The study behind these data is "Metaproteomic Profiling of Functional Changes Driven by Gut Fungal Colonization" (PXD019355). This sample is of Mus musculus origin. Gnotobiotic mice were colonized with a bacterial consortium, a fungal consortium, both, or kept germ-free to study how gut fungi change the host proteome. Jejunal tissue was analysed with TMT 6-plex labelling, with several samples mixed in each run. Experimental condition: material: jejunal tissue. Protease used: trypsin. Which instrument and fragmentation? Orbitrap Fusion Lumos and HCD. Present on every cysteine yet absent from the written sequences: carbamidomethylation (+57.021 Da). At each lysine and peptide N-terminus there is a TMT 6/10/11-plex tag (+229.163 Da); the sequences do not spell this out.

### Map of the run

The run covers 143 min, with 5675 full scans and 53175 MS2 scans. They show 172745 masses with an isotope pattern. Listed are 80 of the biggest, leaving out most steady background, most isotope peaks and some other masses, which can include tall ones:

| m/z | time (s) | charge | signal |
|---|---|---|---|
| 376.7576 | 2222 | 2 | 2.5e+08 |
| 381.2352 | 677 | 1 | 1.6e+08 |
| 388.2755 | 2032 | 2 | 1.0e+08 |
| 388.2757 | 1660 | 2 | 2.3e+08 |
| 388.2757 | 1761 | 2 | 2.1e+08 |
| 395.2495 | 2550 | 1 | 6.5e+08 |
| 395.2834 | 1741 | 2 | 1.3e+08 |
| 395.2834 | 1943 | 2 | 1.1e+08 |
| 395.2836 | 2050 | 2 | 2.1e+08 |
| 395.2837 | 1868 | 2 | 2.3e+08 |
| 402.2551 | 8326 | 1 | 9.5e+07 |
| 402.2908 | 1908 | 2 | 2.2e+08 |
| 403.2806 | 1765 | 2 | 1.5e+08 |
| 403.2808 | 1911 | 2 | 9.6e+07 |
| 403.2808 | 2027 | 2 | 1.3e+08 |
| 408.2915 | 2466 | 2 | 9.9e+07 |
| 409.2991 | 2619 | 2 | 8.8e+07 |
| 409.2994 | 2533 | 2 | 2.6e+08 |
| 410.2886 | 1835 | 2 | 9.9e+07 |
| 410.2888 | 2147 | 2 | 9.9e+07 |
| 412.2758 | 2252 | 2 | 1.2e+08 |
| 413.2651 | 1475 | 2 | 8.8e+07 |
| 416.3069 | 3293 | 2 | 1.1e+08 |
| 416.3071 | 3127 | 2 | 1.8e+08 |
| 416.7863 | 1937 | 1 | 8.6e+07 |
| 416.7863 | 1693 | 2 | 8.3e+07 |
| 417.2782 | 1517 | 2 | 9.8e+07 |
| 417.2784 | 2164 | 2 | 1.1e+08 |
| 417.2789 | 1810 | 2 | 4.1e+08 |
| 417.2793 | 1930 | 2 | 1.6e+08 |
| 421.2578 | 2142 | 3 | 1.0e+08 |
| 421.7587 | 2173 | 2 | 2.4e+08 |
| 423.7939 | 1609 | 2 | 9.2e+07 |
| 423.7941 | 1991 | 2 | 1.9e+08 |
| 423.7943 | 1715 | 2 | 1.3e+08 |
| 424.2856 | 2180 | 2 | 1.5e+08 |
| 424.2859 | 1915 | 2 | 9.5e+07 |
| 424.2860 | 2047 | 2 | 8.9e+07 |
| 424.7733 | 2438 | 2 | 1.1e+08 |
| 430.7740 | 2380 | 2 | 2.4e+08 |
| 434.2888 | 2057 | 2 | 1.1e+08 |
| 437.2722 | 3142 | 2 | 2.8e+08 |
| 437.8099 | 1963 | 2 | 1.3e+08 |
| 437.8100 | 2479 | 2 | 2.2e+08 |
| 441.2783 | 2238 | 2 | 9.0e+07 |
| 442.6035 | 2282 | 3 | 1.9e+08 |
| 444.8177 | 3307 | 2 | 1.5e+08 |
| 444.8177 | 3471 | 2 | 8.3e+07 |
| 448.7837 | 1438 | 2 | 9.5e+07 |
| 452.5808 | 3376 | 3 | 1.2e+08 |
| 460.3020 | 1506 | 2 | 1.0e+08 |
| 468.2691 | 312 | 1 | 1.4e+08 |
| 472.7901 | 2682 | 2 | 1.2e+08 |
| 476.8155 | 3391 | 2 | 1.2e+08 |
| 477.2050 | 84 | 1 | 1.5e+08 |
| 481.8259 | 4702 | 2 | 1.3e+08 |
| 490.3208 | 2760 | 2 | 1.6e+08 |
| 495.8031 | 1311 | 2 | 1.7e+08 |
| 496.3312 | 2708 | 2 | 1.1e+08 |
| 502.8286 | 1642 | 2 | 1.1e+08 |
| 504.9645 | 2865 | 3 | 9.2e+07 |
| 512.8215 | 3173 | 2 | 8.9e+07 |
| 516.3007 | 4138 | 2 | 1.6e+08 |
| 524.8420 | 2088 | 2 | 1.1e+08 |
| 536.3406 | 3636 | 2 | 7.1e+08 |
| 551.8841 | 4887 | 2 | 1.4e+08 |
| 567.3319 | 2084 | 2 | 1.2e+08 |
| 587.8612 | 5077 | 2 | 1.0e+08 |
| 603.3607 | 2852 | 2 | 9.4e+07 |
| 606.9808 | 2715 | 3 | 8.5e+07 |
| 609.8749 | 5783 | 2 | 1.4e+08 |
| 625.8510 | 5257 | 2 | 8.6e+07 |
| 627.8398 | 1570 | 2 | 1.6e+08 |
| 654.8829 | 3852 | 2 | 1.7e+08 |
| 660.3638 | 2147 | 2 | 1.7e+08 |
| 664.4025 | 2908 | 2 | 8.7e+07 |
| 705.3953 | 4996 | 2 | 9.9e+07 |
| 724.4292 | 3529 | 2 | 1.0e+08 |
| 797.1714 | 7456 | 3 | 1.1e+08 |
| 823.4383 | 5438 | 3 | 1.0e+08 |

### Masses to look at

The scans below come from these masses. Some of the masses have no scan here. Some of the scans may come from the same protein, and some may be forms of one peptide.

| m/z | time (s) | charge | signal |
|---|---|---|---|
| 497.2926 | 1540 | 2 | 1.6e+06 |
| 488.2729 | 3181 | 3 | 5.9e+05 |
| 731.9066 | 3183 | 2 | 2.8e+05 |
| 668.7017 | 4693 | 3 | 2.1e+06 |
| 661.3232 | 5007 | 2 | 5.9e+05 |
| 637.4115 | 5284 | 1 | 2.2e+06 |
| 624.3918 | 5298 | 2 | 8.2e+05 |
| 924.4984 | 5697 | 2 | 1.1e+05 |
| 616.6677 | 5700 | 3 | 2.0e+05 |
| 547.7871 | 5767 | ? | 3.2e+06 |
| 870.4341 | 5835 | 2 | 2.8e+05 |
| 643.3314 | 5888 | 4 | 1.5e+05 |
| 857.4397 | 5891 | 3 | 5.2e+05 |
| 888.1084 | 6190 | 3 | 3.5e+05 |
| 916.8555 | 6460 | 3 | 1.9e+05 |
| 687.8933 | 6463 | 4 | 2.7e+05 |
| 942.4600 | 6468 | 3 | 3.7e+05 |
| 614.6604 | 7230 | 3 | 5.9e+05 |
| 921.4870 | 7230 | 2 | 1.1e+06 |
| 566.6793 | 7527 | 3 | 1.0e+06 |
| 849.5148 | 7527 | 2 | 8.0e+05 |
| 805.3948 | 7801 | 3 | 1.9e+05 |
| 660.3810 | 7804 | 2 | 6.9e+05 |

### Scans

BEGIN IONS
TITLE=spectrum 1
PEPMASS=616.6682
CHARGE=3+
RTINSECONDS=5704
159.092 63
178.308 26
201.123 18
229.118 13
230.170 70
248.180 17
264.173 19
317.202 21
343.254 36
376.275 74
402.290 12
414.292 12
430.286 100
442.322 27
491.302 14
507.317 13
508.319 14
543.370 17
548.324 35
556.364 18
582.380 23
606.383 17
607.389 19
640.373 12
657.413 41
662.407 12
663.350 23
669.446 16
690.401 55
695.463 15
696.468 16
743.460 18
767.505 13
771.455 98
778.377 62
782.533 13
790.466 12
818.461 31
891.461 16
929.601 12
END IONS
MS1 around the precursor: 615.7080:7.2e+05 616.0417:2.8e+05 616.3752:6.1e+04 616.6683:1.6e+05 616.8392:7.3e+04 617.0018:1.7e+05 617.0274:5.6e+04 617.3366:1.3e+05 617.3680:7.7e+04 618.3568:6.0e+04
Proposed sequence: IVTNNWLDDGDK
Assignment confidence: high, 99%
Not ruled out: none found
Identified fragments:
mz,ion
159.092,W immonium
201.123,VT internal
229.118,LD internal
230.170,tag ion
343.254,b1
376.275,y1
442.322,b2
491.302,y2
543.370,b3
548.324,y3
657.413,b4
663.350,y4
743.460,a5
771.455,b5
778.377,y5
891.461,y6

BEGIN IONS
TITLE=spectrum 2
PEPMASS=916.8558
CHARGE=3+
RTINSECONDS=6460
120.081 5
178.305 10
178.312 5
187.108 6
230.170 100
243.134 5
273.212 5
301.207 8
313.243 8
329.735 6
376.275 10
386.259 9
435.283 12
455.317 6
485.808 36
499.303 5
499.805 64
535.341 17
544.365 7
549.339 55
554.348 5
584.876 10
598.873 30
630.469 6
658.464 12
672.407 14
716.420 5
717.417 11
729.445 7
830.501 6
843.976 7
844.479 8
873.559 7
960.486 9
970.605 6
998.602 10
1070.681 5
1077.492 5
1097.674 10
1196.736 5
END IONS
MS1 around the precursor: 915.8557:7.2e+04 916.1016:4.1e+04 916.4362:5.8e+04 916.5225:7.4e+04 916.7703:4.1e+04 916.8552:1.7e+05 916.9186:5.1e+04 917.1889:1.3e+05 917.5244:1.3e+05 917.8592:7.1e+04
Proposed sequence: AKPNEVVFLDDFGSNLKPA
Assignment confidence: high, 99%
Not ruled out: none found
Identified fragments:
mz,ion
120.081,F immonium
187.108,y2
230.170,tag ion
273.212,a1
301.207,b1
329.735,b2++
435.283,b4++
455.317,KP internal
499.805,b5++
544.365,y3
549.339,b6++
598.873,b7++
630.469,a2
658.464,b2
672.407,b8++
843.976,b11++
844.479,b11++ M+1
970.605,a5
998.602,b5
1097.674,b6
1196.736,b7

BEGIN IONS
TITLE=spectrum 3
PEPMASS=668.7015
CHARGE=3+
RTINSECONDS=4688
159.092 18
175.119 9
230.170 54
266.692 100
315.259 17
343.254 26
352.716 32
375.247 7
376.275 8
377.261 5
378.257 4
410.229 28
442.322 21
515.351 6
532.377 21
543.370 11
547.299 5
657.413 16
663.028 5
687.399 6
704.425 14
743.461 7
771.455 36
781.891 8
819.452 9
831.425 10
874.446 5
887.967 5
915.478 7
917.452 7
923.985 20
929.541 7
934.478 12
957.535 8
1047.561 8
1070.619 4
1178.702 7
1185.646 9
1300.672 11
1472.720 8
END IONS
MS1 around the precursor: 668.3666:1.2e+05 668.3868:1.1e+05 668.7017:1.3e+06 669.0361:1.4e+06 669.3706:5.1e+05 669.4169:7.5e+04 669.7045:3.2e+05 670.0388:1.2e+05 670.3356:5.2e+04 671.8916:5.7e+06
Relative to scan 1, this peptide measures about 156.10 Da heavier. Recurring here: scan 1's b1, b2, b3, b4 and b5. Moved by the same mass: that scan's y1 to 532.377 (y2 here), y3 to 704.425 (y4 here), y4 to 819.452 (y5 here), y5 to 934.478 (y6 here), y6 to 1047.561 (y7 here).
Proposed sequence: IVTNNWLDDGDKR
Assignment confidence: high, 99%
Not ruled out: none found
Identified fragments:
mz,ion
159.092,W immonium
175.119,y1
230.170,tag ion
266.692,y2++
315.259,a1
343.254,b1
352.716,y4++
410.229,y5++
442.322,b2
515.351,y2-NH3
532.377,y2
543.370,b3
657.413,b4
663.028,p-NH3+++
687.399,y4-NH3
704.425,y4
743.461,a5
771.455,b5
781.891,y11++
819.452,y5
831.425,y12++
917.452,y6-NH3
929.541,a6
934.478,y6
957.535,b6
1047.561,y7
1070.619,b7
1185.646,b8
1300.672,b9
1472.720,b11

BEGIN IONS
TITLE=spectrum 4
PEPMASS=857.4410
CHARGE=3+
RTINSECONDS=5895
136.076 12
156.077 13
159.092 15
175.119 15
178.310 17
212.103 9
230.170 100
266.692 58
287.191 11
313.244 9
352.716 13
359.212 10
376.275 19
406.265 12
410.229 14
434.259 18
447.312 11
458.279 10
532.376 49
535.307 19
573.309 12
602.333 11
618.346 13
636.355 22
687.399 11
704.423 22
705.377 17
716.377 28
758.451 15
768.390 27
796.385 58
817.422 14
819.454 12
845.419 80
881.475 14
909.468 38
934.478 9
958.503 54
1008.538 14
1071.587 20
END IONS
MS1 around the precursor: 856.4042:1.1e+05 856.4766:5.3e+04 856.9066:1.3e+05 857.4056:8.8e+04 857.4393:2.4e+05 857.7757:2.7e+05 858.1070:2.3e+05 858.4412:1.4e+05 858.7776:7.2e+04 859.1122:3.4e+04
Against scan 3, the neutral mass is about 566.22 Da heavier. Shared peaks include scan 3's y1, y2, y2++, y4, y4++, y5, y5++ and y6. Moved by the same mass: scan 3's b1 to 909.468 (b6 here), b2 to 1008.538 (b7 here).
Proposed sequence: GFTTCIVTNNWLDDGDKR
Assignment confidence: high, 99%
Not ruled out: none found
Identified fragments:
mz,ion
159.092,W immonium
175.119,y1
230.170,tag ion
266.692,y2++
287.191,b1
352.716,y4++
406.265,a2
410.229,y5++
434.259,b2
532.376,y2
535.307,b3
618.346,b4-H2O
636.355,b4
687.399,y4-NH3
704.423,y4
768.390,a5
796.385,b5
819.454,y5
881.475,a6
909.468,b6
934.478,y6
1008.538,b7

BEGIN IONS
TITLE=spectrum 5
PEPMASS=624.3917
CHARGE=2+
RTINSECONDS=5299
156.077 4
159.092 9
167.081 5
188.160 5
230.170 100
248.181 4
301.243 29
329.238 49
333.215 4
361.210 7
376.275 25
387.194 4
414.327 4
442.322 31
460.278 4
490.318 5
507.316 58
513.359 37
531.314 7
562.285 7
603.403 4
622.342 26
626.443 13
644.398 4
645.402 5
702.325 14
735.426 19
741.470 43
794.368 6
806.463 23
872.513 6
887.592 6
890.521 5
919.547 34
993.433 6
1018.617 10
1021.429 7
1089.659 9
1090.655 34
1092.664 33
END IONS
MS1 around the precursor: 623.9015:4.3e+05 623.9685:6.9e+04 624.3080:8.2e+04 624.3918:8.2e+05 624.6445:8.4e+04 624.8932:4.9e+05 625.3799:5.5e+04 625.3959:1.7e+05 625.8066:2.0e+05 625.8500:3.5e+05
Proposed sequence: VLAIDMK
Assignment confidence: high, 99%
Not ruled out: none found
Identified fragments:
mz,ion
230.170,tag ion
301.243,a1
329.238,b1
376.275,y1
414.327,a2
442.322,b2
460.278,y6++
507.316,y2
513.359,b3
622.342,y3
626.443,b4
735.426,y4
741.470,b5
806.463,y5
872.513,b6
919.547,y6

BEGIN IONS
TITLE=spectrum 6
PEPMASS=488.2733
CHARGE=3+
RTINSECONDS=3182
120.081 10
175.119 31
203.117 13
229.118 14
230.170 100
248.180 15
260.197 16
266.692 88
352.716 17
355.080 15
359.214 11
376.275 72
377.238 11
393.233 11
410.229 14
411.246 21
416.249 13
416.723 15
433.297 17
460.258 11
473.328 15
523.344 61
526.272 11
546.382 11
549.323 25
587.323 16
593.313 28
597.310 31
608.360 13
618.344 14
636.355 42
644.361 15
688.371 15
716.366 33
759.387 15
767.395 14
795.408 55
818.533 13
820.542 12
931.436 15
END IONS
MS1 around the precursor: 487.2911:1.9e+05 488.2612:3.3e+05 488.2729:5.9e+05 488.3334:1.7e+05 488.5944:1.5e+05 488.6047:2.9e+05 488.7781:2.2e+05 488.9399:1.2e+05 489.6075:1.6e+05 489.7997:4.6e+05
Against scan 3, this peptide measures about 541.28 Da lighter. The peaks in common include that scan's y1, y2++, y4++ and y5++. Shifted by that mass: scan 3's b6 to 416.249 (b1 here), b8 to 644.361 (b3 here), b9 to 759.387 (b4 here), b11 to 931.436 (b6 here).
Proposed sequence: WLDDGDKR
Assignment confidence: high, 98%
Not ruled out: none found
Identified fragments:
mz,ion
175.119,y1
230.170,tag ion
266.692,y2++
352.716,y4++
410.229,y5++
416.249,b1
644.361,b3
759.387,b4
931.436,b6

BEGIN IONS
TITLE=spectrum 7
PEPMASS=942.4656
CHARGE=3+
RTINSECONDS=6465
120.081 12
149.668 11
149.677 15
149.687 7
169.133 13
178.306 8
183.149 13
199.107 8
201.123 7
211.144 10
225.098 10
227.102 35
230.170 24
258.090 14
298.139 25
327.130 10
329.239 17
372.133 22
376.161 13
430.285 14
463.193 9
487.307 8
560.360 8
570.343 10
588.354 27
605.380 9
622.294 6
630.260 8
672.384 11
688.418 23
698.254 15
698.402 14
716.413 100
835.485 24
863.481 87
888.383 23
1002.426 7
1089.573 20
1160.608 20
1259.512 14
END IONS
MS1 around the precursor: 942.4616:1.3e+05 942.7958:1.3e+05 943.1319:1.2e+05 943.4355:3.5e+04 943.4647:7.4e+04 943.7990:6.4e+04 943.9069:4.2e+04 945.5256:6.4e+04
Proposed sequence: VTGTQFPEAPLPVPCNPNDVSHGY
Assignment confidence: high, 99%
Not ruled out: none found
Identified fragments:
mz,ion
120.081,F immonium
183.149,PL-CO internal
199.107,PE-CO internal
211.144,PL internal
225.098,SH internal
227.102,PE internal
230.170,tag ion
258.090,PC internal
298.139,PEA internal
327.130,PND internal
329.239,b1
372.133,PCN internal
376.161,y3
430.285,b2
463.193,y4
487.307,b3
560.360,a4
570.343,b4-H2O
588.354,b4
630.260,y11++
688.418,a5
698.254,PCNPND internal
698.402,b5-H2O
716.413,b5
835.485,a6
863.481,b6
888.383,y8
1002.426,y9
1089.573,b8
1160.608,b9
1259.512,y11

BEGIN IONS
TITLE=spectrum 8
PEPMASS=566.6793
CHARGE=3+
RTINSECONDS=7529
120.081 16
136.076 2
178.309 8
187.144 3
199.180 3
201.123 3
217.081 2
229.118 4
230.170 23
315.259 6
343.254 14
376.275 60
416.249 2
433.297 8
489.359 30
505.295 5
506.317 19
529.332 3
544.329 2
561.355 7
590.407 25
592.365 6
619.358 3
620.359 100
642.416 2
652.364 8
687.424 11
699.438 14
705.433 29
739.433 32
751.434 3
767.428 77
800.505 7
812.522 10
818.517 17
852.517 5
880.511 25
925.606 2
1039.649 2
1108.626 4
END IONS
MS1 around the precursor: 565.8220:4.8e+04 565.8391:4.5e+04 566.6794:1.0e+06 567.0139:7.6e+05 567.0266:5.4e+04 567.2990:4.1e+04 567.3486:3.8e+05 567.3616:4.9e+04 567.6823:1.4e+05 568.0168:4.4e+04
Proposed sequence: IYNFLLDTLK
Assignment confidence: high, 99%
Not ruled out: none found
Identified fragments:
mz,ion
120.081,F immonium
136.076,Y immonium
201.123,LD-CO internal
217.081,DT internal
229.118,LD internal
230.170,tag ion
315.259,a1
343.254,b1
376.275,y1
489.359,y2
506.317,b2
590.407,y3
592.365,a3
620.359,b3
687.424,y4-H2O
705.433,y4
739.433,a4
767.428,b4
800.505,y5-H2O
818.517,y5
852.517,a5
880.511,b5
1108.626,b7

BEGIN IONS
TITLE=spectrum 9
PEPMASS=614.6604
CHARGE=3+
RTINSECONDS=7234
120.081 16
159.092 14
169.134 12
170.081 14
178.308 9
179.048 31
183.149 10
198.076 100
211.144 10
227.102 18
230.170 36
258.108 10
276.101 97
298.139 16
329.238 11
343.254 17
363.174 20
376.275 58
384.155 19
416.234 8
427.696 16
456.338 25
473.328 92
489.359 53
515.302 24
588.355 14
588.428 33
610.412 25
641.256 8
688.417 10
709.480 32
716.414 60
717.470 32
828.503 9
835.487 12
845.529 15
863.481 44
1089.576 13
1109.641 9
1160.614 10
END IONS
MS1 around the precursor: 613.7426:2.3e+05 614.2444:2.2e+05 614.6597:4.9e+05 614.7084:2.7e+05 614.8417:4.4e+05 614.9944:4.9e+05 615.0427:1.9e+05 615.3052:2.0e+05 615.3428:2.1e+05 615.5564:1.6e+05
Compared with scan 7, the neutral mass is about 983.42 Da lighter. The peaks in common include that scan's b1, b4, b5, b6, b8 and b9. Moved by the same mass: scan 7's y11 to 276.101 (y2 here).
Proposed sequence: VTGTQFPEAPLPVPC
Assignment confidence: high, 99%
Not ruled out: none found
Identified fragments:
mz,ion
120.081,F immonium
179.048,y1
230.170,tag ion
276.101,y2
298.139,PEA internal
329.238,b1
588.355,b4
688.417,a5
716.414,b5
835.487,a6
863.481,b6
1089.576,b8
1160.614,b9

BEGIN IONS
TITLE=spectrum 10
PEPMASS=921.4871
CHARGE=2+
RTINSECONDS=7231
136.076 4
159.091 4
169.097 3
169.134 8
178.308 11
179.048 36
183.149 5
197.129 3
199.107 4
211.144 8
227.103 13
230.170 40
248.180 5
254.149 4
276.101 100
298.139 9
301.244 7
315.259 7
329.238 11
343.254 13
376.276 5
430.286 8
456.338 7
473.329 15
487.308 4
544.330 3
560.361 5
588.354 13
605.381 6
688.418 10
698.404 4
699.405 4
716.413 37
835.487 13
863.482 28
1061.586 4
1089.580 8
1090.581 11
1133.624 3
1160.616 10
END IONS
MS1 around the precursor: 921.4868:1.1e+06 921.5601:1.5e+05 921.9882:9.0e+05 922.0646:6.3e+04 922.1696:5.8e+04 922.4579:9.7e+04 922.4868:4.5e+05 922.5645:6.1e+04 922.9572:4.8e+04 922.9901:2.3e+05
The same neutral mass as scan 9, in a different charge state and at about the same time. Shared peaks include that scan's b1, b4, b5, b6, b8, b9, y1 and y2.
Proposed sequence: VTGTQFPEAPLPVPC
Assignment confidence: high, 99%
Not ruled out: none found
Identified fragments:
mz,ion
169.097,AP internal
169.134,PV-CO internal
179.048,y1
183.149,PL-CO internal
197.129,PV internal
199.107,PE-CO internal
211.144,PL internal
227.103,PE internal
230.170,tag ion
276.101,y2
298.139,PEA internal
301.244,a1
329.238,b1
430.286,b2
487.308,b3
560.361,a4
588.354,b4
688.418,a5
698.404,b5-H2O
716.413,b5
835.487,a6
863.482,b6
1061.586,a8
1089.580,b8
1160.616,b9

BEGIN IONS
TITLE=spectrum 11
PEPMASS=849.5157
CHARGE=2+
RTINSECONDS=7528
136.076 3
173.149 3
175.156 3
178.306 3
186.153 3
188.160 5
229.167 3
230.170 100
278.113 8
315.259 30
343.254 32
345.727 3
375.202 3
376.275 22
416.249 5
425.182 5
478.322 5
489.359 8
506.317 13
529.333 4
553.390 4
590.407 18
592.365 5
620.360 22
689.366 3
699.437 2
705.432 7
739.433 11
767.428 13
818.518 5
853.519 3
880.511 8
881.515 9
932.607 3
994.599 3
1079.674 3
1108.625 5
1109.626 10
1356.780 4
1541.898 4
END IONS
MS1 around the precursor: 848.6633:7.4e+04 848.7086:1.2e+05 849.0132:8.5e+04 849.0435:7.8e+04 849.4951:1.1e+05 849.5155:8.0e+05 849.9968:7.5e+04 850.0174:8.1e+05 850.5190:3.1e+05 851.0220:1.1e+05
Same neutral mass as scan 8, at another charge and at about the same time. Shared peaks include that scan's b4, b5, b7, y1, y2, y3, y4 and y5.
Proposed sequence: IYNFLLDTLK
Assignment confidence: high, 99%
Not ruled out: none found
Identified fragments:
mz,ion
136.076,Y immonium
230.170,tag ion
278.113,YN internal
315.259,a1
343.254,b1
375.202,NFL internal
376.275,y1
425.182,YNF internal
478.322,a2
489.359,y2
506.317,b2
590.407,y3
592.365,a3
620.360,b3
705.432,y4
739.433,a4
767.428,b4
818.518,y5
880.511,b5
1108.625,b7

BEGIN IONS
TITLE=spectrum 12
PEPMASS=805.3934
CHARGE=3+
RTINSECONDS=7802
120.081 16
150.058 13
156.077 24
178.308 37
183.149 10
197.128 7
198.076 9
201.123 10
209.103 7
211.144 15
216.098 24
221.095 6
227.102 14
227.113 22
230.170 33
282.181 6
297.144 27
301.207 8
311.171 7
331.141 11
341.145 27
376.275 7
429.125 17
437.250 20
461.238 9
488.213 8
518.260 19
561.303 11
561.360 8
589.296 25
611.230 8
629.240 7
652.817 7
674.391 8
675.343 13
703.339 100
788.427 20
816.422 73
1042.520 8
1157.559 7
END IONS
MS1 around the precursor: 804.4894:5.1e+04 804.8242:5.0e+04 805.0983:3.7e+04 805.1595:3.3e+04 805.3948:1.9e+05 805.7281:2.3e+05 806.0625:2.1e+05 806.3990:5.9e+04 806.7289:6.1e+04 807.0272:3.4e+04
Proposed sequence: ACGANLPENFSISQIFSQAM
Assignment confidence: fairly high, 90%
Not ruled out: none found
Identified fragments:
mz,ion
120.081,F immonium
150.058,y1
221.095,y2
230.170,tag ion
301.207,b1
331.141,y3-H2O
341.145,PEN internal
461.238,b2
488.213,PENF internal
518.260,b3
561.303,a4
589.296,b4
675.343,a5
703.339,b5
788.427,a6
816.422,b6
1042.520,b8

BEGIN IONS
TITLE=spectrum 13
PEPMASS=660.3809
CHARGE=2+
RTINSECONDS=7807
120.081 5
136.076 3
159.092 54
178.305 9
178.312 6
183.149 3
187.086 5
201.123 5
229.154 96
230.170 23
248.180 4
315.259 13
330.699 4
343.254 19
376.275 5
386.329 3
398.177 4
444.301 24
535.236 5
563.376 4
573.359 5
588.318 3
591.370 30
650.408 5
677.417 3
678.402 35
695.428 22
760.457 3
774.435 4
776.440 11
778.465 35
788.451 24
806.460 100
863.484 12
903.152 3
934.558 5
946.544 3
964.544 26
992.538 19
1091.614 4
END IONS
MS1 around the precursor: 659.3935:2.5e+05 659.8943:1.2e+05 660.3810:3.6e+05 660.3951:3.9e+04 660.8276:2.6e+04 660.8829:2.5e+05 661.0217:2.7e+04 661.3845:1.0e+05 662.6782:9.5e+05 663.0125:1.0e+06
Proposed sequence: ITFSQWVPL
Assignment confidence: high, 99%
Not ruled out: none found
Identified fragments:
mz,ion
120.081,F immonium
159.092,W immonium
229.154,y2
230.170,tag ion
315.259,a1
343.254,b1
444.301,b2
563.376,a3
573.359,b3-H2O
591.370,b3
650.408,a4
678.402,b4
778.465,a5
788.451,b5-H2O
806.460,b5
964.544,a6
992.538,b6
1091.614,b7

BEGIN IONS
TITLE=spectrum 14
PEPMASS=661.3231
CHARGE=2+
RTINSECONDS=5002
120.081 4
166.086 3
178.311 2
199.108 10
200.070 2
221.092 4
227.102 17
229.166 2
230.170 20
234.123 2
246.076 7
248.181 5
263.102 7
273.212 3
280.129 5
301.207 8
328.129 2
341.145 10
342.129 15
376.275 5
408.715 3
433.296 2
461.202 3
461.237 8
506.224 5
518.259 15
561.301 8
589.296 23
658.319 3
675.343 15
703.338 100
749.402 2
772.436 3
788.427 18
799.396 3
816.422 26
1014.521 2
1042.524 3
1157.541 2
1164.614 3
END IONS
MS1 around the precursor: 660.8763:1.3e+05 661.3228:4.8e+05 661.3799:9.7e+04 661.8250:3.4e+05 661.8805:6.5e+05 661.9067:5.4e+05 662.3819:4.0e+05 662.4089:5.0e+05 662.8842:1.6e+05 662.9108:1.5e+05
Against scan 12, the neutral mass is about 1092.53 Da lighter. The peaks in common include scan 12's b1, b2, b3, b4, b5, b6 and b8.
Proposed sequence: ACGANLPENF
Assignment confidence: high, 99%
Not ruled out: none found
Identified fragments:
mz,ion
120.081,F immonium
166.086,y1
199.108,PE-CO internal
227.102,PE internal
230.170,tag ion
263.102,y2-NH3
273.212,a1
280.129,y2
301.207,b1
341.145,PEN internal
461.237,b2
506.224,y4
518.259,b3
561.301,a4
589.296,b4
675.343,a5
703.338,b5
788.427,a6
799.396,b6-NH3
816.422,b6
1014.521,a8
1042.524,b8

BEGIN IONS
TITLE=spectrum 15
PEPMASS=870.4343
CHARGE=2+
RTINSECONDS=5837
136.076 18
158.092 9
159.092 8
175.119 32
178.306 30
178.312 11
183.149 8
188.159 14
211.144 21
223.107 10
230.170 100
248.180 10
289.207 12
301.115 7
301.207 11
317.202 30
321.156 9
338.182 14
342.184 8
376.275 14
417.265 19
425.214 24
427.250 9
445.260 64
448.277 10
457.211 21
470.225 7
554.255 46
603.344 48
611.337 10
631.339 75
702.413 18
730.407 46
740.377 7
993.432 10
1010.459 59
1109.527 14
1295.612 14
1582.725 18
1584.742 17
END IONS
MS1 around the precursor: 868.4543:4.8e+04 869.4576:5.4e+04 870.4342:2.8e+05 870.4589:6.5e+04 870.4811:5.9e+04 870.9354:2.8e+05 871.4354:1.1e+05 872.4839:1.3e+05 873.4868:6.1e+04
Proposed sequence: SQWVPLMDESYR
Assignment confidence: high, 99%
Not ruled out: none found
Identified fragments:
mz,ion
136.076,Y immonium
158.092,y1-NH3
159.092,W immonium
175.119,y1
183.149,PL-CO internal
211.144,PL internal
230.170,tag ion
289.207,a1
317.202,b1
321.156,y2-NH3
338.182,y2
342.184,PLM internal
417.265,a2
425.214,y3
427.250,b2-H2O
445.260,b2
457.211,y7++
554.255,y4
603.344,a3
631.339,b3
702.413,a4
730.407,b4
993.432,y8-NH3
1010.459,y8
1109.527,y9
1295.612,y10

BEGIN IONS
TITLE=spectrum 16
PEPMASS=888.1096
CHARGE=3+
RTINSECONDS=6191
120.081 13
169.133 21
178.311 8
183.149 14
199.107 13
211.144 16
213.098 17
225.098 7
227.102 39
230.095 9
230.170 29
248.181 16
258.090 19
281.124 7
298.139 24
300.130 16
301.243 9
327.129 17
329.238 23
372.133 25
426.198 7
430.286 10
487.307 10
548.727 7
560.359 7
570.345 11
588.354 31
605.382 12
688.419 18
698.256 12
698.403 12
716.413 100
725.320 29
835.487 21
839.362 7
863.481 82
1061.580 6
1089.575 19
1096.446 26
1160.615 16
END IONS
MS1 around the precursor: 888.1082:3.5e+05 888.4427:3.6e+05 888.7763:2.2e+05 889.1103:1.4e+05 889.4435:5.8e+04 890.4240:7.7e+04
Against scan 7, this peptide measures about 163.07 Da lighter. The peaks in common include scan 7's b1, b2, b3, b4, b5, b6, b8 and b9. Shifted by that mass: scan 7's y3 to 213.098 (y2 here), y4 to 300.130 (y3 here), y8 to 725.320 (y7 here), y9 to 839.362 (y8 here), y11 to 1096.446 (y10 here).
Proposed sequence: VTGTQFPEAPLPVPCNPNDVSHG
Assignment confidence: high, 99%
Not ruled out: none found
Identified fragments:
mz,ion
120.081,F immonium
183.149,PL-CO internal
199.107,PE-CO internal
211.144,PL internal
213.098,y2
225.098,SH internal
227.102,PE internal
230.095,PC-CO internal
230.170,tag ion
258.090,PC internal
298.139,PEA internal
300.130,y3
301.243,a1
327.129,PND internal
329.238,b1
372.133,PCN internal
426.198,PNDV internal
430.286,b2
487.307,b3
548.727,y10++
560.359,a4
570.345,b4-H2O
588.354,b4
688.419,a5
698.256,PCNPND internal
698.403,b5-H2O
716.413,b5
725.320,y7
835.487,a6
839.362,y8
863.481,b6
1061.580,a8
1089.575,b8
1096.446,y10
1160.615,b9

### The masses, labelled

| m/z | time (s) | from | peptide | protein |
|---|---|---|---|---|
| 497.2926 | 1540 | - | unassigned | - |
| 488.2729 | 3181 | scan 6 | WLDDGDKR | Ephx2 |
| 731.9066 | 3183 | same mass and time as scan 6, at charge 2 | WLDDGDKR | Ephx2 |
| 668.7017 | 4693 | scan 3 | IVTNNWLDDGDKR | Ephx2 |
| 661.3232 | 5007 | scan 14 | ACGANLPENF | Ephx2 |
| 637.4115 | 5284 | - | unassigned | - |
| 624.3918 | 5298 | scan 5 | VLAIDMK | Ephx2 |
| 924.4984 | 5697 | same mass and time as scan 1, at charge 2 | IVTNNWLDDGDK | Ephx2 |
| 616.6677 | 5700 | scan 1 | IVTNNWLDDGDK | Ephx2 |
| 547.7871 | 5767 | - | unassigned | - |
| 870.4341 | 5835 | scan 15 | SQWVPLMDESYR | Ephx2 |
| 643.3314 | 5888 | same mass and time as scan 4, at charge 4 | GFTTCIVTNNWLDDGDKR | Ephx2 |
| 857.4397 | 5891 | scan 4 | GFTTCIVTNNWLDDGDKR | Ephx2 |
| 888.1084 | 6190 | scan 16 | VTGTQFPEAPLPVPCNPNDVSHG | Ephx2 |
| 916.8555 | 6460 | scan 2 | AKPNEVVFLDDFGSNLKPA | Ephx2 |
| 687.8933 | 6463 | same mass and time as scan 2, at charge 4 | AKPNEVVFLDDFGSNLKPA | Ephx2 |
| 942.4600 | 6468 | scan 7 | VTGTQFPEAPLPVPCNPNDVSHGY | Ephx2 |
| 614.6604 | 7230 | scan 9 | VTGTQFPEAPLPVPC | Ephx2 |
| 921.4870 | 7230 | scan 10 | VTGTQFPEAPLPVPC | Ephx2 |
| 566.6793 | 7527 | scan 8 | IYNFLLDTLK | Ephx2 |
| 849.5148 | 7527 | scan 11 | IYNFLLDTLK | Ephx2 |
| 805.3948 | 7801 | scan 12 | ACGANLPENFSISQIFSQAM | Ephx2 |
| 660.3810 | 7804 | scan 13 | ITFSQWVPL | Ephx2 |

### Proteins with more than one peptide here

- Scans 1, 2, 3, 4, 5, 6, 7, 8, 9, 10, 11, 12, 13, 14, 15 and 16: 14 peptides of Bifunctional epoxide hydrolase 2 (Ephx2, P34914). These scans cover residues 58-72, 77-96, 116-133, 165-193, 216-239 and 286-292 of its 554 residues.